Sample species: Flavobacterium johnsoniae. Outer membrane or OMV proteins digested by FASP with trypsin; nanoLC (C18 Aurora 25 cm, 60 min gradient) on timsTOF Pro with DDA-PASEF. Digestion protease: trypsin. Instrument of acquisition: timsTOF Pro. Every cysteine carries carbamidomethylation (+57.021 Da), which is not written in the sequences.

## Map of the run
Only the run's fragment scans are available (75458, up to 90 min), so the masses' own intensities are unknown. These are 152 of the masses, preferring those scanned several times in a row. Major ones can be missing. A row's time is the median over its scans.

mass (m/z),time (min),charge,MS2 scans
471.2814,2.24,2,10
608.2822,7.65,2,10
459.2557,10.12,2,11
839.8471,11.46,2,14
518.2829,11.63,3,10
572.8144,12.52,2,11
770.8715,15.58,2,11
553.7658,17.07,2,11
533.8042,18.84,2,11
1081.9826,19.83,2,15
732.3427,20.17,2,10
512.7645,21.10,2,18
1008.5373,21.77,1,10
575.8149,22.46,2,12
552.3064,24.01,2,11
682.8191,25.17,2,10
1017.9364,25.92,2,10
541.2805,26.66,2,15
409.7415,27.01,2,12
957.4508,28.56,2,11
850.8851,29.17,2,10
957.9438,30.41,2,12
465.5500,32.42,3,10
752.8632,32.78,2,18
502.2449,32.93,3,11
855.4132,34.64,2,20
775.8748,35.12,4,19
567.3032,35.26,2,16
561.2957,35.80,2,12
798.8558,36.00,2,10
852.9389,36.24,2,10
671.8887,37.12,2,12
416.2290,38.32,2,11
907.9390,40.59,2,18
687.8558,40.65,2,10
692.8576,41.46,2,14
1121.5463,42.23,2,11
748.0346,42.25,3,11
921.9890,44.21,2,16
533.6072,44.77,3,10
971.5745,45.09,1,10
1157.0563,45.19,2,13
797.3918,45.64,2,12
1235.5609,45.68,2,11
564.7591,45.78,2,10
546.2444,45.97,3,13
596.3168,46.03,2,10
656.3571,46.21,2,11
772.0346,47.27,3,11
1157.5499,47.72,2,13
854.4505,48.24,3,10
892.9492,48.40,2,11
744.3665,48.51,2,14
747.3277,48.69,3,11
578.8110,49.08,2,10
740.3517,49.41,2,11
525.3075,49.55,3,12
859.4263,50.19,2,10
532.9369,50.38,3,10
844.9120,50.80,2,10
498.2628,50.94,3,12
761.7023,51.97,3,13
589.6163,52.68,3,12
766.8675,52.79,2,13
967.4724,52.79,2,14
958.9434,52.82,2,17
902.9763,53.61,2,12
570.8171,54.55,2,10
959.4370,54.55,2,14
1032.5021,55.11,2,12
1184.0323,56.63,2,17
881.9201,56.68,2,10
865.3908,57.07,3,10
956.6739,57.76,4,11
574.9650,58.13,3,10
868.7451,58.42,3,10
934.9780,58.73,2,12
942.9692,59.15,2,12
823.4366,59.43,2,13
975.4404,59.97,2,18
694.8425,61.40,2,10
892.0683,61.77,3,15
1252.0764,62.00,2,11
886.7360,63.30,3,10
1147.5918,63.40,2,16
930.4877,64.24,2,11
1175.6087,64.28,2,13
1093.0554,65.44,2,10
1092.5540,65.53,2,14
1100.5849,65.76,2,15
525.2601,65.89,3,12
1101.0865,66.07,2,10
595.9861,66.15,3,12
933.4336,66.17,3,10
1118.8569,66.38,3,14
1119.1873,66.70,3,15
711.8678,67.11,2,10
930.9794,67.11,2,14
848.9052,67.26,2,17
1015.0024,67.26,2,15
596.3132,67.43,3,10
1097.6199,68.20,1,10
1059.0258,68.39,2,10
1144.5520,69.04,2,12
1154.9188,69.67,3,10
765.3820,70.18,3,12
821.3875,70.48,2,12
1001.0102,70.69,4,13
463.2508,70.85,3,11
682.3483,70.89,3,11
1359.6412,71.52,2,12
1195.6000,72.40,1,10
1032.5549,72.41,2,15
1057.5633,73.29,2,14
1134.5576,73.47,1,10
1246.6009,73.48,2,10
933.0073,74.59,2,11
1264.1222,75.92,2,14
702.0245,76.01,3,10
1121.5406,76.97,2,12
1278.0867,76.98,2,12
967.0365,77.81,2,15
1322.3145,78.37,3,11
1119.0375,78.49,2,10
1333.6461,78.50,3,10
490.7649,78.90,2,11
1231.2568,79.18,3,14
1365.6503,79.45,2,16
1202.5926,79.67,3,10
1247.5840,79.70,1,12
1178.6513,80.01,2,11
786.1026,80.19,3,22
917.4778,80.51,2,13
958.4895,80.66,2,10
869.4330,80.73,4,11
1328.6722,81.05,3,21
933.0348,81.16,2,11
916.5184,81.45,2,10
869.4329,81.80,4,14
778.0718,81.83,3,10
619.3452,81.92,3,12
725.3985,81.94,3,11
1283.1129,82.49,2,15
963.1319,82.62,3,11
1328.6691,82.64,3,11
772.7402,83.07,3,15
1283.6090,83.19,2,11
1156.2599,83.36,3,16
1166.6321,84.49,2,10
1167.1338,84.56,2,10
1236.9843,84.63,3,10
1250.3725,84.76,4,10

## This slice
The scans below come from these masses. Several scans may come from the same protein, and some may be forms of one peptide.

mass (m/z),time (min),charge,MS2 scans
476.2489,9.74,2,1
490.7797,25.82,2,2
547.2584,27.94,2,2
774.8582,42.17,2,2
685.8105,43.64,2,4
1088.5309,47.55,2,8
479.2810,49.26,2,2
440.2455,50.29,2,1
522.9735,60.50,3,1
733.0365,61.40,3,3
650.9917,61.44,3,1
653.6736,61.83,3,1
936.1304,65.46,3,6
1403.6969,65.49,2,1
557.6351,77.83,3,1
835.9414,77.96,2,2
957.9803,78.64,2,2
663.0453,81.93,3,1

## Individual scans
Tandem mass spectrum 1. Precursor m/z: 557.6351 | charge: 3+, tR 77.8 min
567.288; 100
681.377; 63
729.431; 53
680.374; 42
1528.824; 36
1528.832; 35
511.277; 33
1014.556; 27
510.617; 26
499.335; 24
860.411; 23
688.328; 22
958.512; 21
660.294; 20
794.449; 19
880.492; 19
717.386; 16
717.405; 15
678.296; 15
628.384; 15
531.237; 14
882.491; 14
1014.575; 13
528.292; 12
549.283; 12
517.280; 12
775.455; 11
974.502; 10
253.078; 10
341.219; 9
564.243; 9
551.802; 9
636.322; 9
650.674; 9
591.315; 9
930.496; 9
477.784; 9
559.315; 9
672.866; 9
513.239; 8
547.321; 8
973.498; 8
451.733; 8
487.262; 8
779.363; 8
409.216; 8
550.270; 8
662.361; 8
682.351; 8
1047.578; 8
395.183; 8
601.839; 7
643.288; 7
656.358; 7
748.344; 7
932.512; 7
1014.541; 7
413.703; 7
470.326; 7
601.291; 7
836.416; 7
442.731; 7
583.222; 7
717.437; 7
Call: VGTTGDFISLLGTAYR, probability 0.90
Peak identities:
y3 409.22
b6-H2O 513.24
b6 531.24
y5-H2O 549.28
y5-NH3 550.27
y5 567.29
b7-H2O 660.29
y6-H2O 662.36
b7 678.30
y6 680.37
y7-H2O 775.46
b9-H2O 860.41
y8 880.49
b10-H2O 973.50
b10-H2O 13C 974.50

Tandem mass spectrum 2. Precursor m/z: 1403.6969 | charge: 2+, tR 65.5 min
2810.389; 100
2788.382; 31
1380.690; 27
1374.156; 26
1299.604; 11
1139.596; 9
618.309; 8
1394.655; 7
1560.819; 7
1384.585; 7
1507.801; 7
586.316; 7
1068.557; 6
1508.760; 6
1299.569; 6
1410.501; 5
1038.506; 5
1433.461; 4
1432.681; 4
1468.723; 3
Call: EGEDISALLAGGDAPAAEAPKADAPAAEAK, probability 0.60
Peak identities:
y6 586.32
b11-H2O 1038.51
y11 1068.56
y12 1139.60
b14 1299.60
precursor-H2O++ 1394.66
y16 1507.80
y17-H2O 1560.82

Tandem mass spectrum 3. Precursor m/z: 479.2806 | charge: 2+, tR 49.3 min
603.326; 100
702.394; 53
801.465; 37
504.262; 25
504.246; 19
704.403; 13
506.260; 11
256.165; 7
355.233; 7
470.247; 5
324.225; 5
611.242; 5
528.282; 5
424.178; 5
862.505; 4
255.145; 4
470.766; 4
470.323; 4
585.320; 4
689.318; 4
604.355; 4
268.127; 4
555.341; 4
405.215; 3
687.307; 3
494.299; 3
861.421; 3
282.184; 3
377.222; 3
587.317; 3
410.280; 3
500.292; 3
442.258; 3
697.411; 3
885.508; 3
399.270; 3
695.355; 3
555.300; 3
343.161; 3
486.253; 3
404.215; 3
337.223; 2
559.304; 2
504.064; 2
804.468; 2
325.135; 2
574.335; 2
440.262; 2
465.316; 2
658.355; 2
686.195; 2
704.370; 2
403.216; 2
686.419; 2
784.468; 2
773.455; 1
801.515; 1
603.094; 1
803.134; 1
Call: GVVVVTMPR, probability 0.99
Peak identities:
y2-NH3 255.15
b3 256.17
b4-H2O 337.22
b4 355.23
y3 403.22
y8-NH3++ 442.26
precursor-NH3++ 470.77
y4-H2O 486.25
y4 504.26
y5-H2O 585.32
y5 603.33
y6 702.39
y7 801.47

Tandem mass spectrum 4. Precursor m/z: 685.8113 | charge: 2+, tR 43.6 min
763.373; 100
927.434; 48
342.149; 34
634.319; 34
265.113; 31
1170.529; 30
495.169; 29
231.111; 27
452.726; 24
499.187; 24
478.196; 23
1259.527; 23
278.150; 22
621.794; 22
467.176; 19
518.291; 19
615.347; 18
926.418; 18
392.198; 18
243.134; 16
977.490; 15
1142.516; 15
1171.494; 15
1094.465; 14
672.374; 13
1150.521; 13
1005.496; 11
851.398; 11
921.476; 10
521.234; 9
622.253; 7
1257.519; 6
Call: ISDEYELENMK, probability 0.99
Peak identities:
y2 278.15
y3 392.20
int. SDEY 495.17
y4 521.23
y5 634.32
y7 926.42
y10 1257.52

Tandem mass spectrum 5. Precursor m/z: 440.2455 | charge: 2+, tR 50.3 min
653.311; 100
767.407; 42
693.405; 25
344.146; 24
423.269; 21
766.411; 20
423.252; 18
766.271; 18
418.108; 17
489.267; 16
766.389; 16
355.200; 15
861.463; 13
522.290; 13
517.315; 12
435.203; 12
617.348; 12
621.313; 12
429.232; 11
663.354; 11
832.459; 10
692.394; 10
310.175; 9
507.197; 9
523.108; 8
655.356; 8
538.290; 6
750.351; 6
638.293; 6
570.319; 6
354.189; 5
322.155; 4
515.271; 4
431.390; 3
Call: LLDDLYK, probability 0.99
Peak identities:
y2 310.18
int. LDD 344.15
y3 423.25
y4 538.29
b5 570.32
y5 653.31
y6 766.39

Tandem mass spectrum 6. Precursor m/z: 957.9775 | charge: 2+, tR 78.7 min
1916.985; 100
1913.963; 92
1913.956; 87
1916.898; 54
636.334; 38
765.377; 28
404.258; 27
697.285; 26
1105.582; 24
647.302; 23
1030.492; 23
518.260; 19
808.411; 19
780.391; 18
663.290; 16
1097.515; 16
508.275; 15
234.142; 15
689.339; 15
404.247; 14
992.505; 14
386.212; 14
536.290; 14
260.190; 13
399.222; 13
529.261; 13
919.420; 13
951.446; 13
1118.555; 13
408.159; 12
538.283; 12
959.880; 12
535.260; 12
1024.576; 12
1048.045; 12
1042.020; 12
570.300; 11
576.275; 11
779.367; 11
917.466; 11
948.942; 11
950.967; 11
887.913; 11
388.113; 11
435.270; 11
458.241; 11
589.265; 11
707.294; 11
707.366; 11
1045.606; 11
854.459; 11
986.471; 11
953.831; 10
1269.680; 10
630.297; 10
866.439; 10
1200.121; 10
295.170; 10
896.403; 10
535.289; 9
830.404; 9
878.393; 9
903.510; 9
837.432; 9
Call: AIAEDFYLNLETMAVSK, probability 0.99
Peak identities:
y2 234.14
y4 404.25
y5-NH3 518.26
y5 535.29
y6 636.33
b6 647.30
y7 765.38
y14++ 830.40
y9 992.51
y10 1105.58

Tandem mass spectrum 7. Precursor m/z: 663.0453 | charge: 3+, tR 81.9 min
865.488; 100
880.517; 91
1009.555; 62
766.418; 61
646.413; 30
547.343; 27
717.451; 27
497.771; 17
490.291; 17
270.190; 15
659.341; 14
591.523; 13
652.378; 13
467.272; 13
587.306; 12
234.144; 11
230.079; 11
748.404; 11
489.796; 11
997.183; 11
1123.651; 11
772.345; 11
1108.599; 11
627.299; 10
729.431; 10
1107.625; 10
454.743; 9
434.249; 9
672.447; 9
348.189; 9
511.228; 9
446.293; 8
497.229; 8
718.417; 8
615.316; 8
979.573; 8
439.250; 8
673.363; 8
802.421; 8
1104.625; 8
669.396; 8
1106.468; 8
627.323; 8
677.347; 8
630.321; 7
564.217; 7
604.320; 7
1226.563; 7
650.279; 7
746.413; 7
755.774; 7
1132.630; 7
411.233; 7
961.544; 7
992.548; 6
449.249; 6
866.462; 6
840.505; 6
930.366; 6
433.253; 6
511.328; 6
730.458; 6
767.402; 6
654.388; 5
Call: RIPVADNVIEYAVTLVSK, probability 0.99
Peak identities:
int. DN 230.08
y2 234.14
b2 270.19
b8++ 433.25
y4 446.29
b9++ 489.80
y5 547.34
b11-NH3++ 627.32
y6 646.41
b6 652.38
y7 717.45
b7-H2O 748.40
b7 766.42
y15-NH3++ 802.42
b8 865.49
y8 880.52
b9-NH3 961.54
y9 1009.56
y10-H2O 1104.63
b10 1107.63

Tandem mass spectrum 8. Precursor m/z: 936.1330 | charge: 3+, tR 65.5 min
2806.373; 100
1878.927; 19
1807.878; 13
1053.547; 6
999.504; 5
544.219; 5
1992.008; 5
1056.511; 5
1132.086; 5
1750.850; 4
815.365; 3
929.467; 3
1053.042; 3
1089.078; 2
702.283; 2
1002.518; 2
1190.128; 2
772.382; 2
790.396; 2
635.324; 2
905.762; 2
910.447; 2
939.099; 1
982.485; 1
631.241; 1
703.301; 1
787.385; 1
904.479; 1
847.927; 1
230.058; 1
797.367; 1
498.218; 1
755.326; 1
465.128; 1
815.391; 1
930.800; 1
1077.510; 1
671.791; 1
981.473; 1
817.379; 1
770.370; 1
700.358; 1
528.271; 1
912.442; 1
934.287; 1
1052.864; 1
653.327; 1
Call: EGEDISALLAGGDAPAAEAPKADAPAAEAK, probability 0.90
Peak identities:
b5 544.22
b7 702.28
y8 772.38
a8 787.39
b8-H2O 797.37
b8 815.37
b9-H2O 910.45
b10-H2O 981.47
b21++ 982.49
b10 999.50
y23++ 1053.04
y23++ 13C 1053.55
b11 1056.51
y25++ 1132.09
y19 1750.85
y20 1807.88
y21 1878.93
y22 1992.01
precursor 2806.37

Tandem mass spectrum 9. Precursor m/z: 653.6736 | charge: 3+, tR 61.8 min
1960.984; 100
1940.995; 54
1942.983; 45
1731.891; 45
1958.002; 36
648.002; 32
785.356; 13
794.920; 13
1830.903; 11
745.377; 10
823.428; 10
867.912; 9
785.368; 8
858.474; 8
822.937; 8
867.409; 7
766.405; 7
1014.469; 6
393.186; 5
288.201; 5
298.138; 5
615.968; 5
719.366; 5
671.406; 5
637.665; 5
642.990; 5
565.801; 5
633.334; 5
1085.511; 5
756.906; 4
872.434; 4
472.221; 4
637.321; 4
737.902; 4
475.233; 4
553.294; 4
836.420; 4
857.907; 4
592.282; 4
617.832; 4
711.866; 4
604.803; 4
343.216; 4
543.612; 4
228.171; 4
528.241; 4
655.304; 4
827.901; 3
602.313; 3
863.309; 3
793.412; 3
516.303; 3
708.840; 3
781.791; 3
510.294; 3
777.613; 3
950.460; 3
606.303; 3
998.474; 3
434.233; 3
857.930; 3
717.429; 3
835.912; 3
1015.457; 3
Call: QVSGGGGRPSFAIDNLDIR, probability 0.90
Peak identities:
y2 288.20
b3-NH3 298.14
precursor-NH3+++ 648.00
y6 745.38
y14-H2O++ 756.91
y16++ 822.94
b17-NH3++ 827.90
b17++ 836.42
y17-NH3++ 857.93
y7 858.47
y17 1731.89

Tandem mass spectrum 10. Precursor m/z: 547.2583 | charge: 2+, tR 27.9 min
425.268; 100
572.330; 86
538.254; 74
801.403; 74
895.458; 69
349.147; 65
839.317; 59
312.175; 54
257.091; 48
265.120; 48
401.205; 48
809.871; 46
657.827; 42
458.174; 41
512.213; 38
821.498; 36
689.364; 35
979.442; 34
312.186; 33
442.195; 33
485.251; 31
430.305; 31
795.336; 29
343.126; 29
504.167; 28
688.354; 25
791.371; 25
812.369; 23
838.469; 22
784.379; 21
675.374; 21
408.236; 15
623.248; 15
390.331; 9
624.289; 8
Call: EYNDFIHR, probability 0.99
Peak identities:
a2 265.12
y2 312.18
y6++ 401.21
y3-NH3 408.24
y3 425.27
b4-H2O 504.17
precursor-H2O++ 538.25
y4 572.33
y6-NH3 784.38
y6 801.40

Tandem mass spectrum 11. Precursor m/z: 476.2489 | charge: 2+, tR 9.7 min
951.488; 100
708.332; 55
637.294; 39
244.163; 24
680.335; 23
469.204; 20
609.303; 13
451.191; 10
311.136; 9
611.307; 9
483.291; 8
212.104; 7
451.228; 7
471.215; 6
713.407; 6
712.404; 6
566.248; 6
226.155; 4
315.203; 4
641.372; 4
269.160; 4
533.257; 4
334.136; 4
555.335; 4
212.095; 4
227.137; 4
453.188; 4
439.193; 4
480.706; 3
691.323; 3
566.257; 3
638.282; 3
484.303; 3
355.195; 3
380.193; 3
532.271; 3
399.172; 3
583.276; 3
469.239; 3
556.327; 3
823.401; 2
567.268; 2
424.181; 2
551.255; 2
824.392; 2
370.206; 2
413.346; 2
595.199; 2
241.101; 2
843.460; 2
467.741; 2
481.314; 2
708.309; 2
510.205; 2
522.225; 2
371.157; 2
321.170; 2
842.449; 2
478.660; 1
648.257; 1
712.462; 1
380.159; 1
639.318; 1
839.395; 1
Call: QE(-18.01)ASAPAAPK, probability 0.90
Peak identities:
a2 212.10
y2-H2O 226.16
y2-NH3 227.14
y2 244.16
b3 311.14
y3 315.20
b4-H2O 380.16
b5-H2O 451.19
precursor-NH3++ 467.74
b5 469.20
y5 483.29
b6 566.26
a7 609.30
b7 637.29
a8 680.34
b8 708.33
y8 712.40
precursor 951.49

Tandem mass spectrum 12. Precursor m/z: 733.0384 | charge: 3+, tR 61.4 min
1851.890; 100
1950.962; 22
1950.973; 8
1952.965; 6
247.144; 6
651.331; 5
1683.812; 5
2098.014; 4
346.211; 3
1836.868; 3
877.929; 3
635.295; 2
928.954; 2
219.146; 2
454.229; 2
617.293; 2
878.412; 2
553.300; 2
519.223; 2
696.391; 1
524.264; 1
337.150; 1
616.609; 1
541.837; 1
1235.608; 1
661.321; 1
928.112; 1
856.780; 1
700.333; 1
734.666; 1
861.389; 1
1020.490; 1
Call: VFVPAGEVYTEEIKNSQMR, probability 0.90
Peak identities:
a2 219.15
b2 247.14
b3 346.21
int. PAGEV 454.23
y5-H2O 617.29
y5 635.30
y15++ 877.93
y10 1235.61
y14 1683.81
y16 1851.89
y17 1950.96
y18 2098.01

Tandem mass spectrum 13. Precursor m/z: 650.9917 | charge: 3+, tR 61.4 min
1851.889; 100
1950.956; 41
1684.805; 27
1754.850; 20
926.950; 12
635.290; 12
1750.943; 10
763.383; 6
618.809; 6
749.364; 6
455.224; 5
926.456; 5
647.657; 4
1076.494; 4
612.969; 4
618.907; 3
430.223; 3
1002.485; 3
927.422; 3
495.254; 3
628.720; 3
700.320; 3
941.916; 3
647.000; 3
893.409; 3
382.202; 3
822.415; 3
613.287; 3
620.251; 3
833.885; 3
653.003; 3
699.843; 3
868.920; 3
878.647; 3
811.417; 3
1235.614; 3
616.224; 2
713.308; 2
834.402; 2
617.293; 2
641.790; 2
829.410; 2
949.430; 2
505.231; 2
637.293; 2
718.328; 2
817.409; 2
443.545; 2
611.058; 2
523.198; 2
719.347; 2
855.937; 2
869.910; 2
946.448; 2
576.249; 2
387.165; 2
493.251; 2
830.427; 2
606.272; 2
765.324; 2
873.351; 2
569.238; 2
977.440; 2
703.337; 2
Against scan 12, this peptide measures about 246.14 Da lighter. Shared peaks include that scan's y5, y10 and y16.
Call: VPAGEVYTEEIKNSQMR, probability 0.99
Peak identities:
y6++ 382.20
y7-NH3++ 430.22
y5-H2O 617.29
y5 635.29
y11++ 699.84
y12++ 749.36
y6 763.38
b8 817.41
y14-NH3++ 833.89
y15-H2O++ 868.92
y16++ 926.46
b9 946.45
y10 1235.61
y15 1754.85
y16 1851.89
precursor 1950.96

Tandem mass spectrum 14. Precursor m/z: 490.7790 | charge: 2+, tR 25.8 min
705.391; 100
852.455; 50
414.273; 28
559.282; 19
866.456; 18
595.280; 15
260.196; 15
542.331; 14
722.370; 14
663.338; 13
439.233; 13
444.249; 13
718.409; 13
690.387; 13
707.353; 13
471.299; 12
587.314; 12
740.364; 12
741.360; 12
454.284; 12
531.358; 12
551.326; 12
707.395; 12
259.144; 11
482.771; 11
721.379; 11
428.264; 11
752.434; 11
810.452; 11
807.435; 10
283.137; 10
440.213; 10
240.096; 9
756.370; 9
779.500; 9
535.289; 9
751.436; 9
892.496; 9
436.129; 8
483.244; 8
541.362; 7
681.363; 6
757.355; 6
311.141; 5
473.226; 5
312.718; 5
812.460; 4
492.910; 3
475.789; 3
Call: KFYAGPGLK, probability 0.99
Peak identities:
b2-NH3 259.14
y2 260.20
int. AGPG 283.14
y4 414.27
b3 439.23
y5 471.30
y6 542.33
y7 705.39
b7 721.38
y8 852.46

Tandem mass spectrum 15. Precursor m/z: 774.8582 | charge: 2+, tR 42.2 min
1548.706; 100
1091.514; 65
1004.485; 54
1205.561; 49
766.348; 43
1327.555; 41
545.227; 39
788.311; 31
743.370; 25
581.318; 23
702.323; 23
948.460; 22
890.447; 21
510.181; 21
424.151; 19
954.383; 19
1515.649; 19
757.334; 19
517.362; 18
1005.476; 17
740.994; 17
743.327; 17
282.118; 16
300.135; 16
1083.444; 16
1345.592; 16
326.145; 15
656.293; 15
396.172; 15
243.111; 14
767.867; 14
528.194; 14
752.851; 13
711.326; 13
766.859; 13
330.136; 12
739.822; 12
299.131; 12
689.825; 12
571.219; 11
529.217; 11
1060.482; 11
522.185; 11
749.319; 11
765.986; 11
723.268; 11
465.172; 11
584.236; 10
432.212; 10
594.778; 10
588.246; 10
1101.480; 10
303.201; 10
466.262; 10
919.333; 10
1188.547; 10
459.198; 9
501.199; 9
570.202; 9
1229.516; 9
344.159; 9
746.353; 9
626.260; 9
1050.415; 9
Call: GANTNSGGFYNYVGK, probability 0.99
Peak identities:
b3 243.11
y3 303.20
b4-H2O 326.15
b4 344.16
y4 466.26
b6 545.23
b7-H2O 584.24
int. FYNY 588.25
y11-NH3++ 594.78
y13-NH3++ 702.32
y6 743.37
y14++ 746.35
precursor-NH3++ 766.35
y7 890.45
y9 1004.49
b11 1083.44
y10 1091.51
y11-NH3 1188.55
y11 1205.56
b13-H2O 1327.56
b13 1345.59
precursor 1548.71

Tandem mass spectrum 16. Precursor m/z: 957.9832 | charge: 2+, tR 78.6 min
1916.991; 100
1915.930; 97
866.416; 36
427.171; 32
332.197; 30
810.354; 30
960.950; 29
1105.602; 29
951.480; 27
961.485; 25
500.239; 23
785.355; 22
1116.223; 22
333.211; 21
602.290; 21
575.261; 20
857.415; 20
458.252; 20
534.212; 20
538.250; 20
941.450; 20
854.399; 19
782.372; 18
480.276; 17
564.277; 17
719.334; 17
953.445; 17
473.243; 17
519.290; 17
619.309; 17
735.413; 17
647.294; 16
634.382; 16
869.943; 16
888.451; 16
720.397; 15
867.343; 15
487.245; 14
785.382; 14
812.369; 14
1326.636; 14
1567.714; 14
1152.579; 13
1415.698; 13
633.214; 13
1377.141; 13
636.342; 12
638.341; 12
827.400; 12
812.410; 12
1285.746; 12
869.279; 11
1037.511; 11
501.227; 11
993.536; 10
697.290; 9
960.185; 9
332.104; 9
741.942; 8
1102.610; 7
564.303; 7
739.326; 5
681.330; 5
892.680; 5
The same precursor as scan 6 and at about the same time. Shared peaks include scan 6's b6, y6 and y10.
Call: AIAEDFYLNLETMAVSK, probability 0.90
Peak identities:
y3 333.21
b5 500.24
y6-NH3 619.31
y6 636.34
b6 647.29
a7 782.37
b7 810.35
y15-NH3++ 857.42
b9 1037.51
y10 1105.60
y12 1415.70

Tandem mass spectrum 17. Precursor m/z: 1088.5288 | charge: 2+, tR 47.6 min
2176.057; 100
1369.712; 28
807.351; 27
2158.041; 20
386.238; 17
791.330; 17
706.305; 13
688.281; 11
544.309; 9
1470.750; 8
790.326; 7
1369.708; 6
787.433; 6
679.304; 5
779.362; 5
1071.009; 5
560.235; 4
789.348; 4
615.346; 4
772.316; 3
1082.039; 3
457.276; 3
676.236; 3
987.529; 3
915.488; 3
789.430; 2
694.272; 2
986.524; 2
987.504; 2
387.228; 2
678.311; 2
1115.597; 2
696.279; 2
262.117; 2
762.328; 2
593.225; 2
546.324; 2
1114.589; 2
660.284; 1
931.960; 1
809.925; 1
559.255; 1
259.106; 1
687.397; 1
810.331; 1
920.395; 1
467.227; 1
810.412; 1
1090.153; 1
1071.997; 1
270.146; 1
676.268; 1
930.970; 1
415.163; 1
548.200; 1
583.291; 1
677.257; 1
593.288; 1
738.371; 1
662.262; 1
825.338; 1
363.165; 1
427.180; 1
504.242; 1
Call: SDIENFTPSAQAQTAASAPAAK, probability 0.99
Peak identities:
int. NFT 363.17
y4 386.24
b4-H2O 427.18
y5 457.28
int. IENF 504.24
y6 544.31
y7 615.35
a6 678.31
b6 706.31
a7 779.36
y9 787.43
b7-H2O 789.35
b7-NH3 790.33
b7 807.35
y10 915.49
y19++ 930.97
y11 986.52
y20++ 987.50
y12 1114.59
y12 13C 1115.60
y15 1369.71
y16 1470.75
precursor 2176.06

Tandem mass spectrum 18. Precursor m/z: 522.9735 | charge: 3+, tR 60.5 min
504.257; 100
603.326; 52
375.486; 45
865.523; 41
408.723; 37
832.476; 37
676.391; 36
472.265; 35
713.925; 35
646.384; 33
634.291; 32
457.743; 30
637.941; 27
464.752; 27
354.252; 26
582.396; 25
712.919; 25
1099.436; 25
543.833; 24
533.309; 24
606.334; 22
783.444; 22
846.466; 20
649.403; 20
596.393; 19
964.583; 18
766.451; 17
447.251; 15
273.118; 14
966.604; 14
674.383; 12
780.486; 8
Relative to scan 3, this peptide measures about 609.35 Da heavier. Shared peaks include that scan's y4 and y5. Shifted by that mass: that scan's b3 to 865.52 (b9 here), b4 to 964.58 (b10 here).
Call: AAELPKGVVVVTMPR, probability 0.90
Peak identities:
y4 504.26
y5 603.33
y13++ 712.92
b8 766.45
y7-H2O 783.44
b9 865.52
b10 964.58

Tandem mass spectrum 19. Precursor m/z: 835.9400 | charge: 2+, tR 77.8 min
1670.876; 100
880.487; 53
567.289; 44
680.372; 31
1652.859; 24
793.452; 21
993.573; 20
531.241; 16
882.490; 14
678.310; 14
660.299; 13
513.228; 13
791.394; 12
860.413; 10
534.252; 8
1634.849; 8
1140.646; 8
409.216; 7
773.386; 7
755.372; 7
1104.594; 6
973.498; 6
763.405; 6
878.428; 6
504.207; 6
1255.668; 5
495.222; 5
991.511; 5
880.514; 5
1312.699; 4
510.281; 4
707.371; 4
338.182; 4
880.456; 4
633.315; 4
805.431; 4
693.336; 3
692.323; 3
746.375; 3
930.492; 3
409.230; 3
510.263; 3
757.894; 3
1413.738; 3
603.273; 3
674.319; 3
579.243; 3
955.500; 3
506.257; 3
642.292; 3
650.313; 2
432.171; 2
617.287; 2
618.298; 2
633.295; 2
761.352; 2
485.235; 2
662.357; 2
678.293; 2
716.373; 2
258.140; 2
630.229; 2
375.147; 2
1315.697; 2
The same neutral mass as scan 1, in a different charge state and at about the same time. The peaks in common include scan 1's b6, b7, y3, y5, y6 and y8.
Call: VGTTGDFISLLGTAYR, probability 0.99
Peak identities:
b3 258.14
y2 338.18
y3 409.22
y4 510.26
b6-H2O 513.23
b6 531.24
y5 567.29
a7 650.31
b7-H2O 660.30
y6-H2O 662.36
b7 678.31
y6 680.37
y13++ 707.37
y14++ 757.89
b8-H2O 773.39
b8 791.39
y7 793.45
b9-H2O 860.41
b9 878.43
y8 880.49
b10-H2O 973.50
b10 991.51
y9 993.57
b11 1104.59
y10 1140.65
y11 1255.67
y12 1312.70
b14-H2O 1315.70
y13 1413.74
precursor 1670.88

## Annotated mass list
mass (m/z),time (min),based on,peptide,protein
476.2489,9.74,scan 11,QE(-18.01)ASAPAAPK,Dihydrolipoamide acetyltransferase component of pyruvate dehydrogenase complex (A5FJN7)
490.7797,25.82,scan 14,KFYAGPGLK,Endonuclease/exonuclease/phosphatase (A5FNW0)
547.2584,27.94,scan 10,EYNDFIHR,Methyl-accepting chemotaxis protein (A0A1M5SLD1)
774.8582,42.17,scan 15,GANTNSGGFYNYVGK,Endonuclease/exonuclease/phosphatase (A5FNW0)
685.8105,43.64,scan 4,ISDEYELENMK,Methyl-accepting chemotaxis protein (A0A1M5SLD1)
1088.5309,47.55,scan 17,SDIENFTPSAQAQTAASAPAAK,Dihydrolipoamide acetyltransferase component of pyruvate dehydrogenase complex (A5FJN7)
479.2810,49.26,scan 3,GVVVVTMPR,Dihydrolipoamide acetyltransferase component of pyruvate dehydrogenase complex (A5FJN7)
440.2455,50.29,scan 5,LLDDLYK,adenosine deaminase (A5FE69)
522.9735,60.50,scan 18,AAELPKGVVVVTMPR,Dihydrolipoamide acetyltransferase component of pyruvate dehydrogenase complex (A5FJN7)
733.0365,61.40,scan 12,VFVPAGEVYTEEIKNSQMR,Dihydrolipoamide acetyltransferase component of pyruvate dehydrogenase complex (A5FJN7)
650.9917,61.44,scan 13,VPAGEVYTEEIKNSQMR,Dihydrolipoamide acetyltransferase component of pyruvate dehydrogenase complex (A5FJN7)
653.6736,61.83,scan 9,QVSGGGGRPSFAIDNLDIR,Endonuclease/exonuclease/phosphatase (A5FNW0)
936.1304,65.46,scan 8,EGEDISALLAGGDAPAAEAPKADAPAAEAK,Dihydrolipoamide acetyltransferase component of pyruvate dehydrogenase complex (A5FJN7)
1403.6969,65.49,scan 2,EGEDISALLAGGDAPAAEAPKADAPAAEAK (uncertain),"Dihydrolipoamide acetyltransferase component of pyruvate dehydrogenase complex (A5FJN7), if the peptide is right"
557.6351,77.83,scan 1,VGTTGDFISLLGTAYR,Endonuclease/exonuclease/phosphatase (A5FNW0)
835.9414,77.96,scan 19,VGTTGDFISLLGTAYR,Endonuclease/exonuclease/phosphatase (A5FNW0)
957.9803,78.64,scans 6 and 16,AIAEDFYLNLETMAVSK,adenosine deaminase (A5FE69)
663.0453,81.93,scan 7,RIPVADNVIEYAVTLVSK,MoxR-like ATPase (A0A1M5U7V8)

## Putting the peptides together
- Scans 1, 9, 14, 15 and 19: 4 peptides of Endonuclease/exonuclease/phosphatase (Fjoh_0074, A5FNW0). These scans cover residues 85-99, 153-168, 210-228 and 539-547 of its 1133 residues.
- Scans 3, 8, 11, 12, 13, 17 and 18: 7 peptides of Dihydrolipoamide acetyltransferase component of pyruvate dehydrogenase complex (Fjoh_1552, A5FJN7). These scans cover residues 79-108, 117-131 and 281-331 of its 545 residues. Scan 2 may belong here too.
- Scans 4 and 10: 2 peptides of Methyl-accepting chemotaxis protein (SAMN05444388_11045, A0A1M5SLD1). These scans cover residues 195-205 and 219-226 of its 284 residues.
- Scans 5, 6 and 16: 2 peptides of adenosine deaminase (Fjoh_3493, A5FE69). These scans cover residues 65-81 and 199-205 of its 471 residues.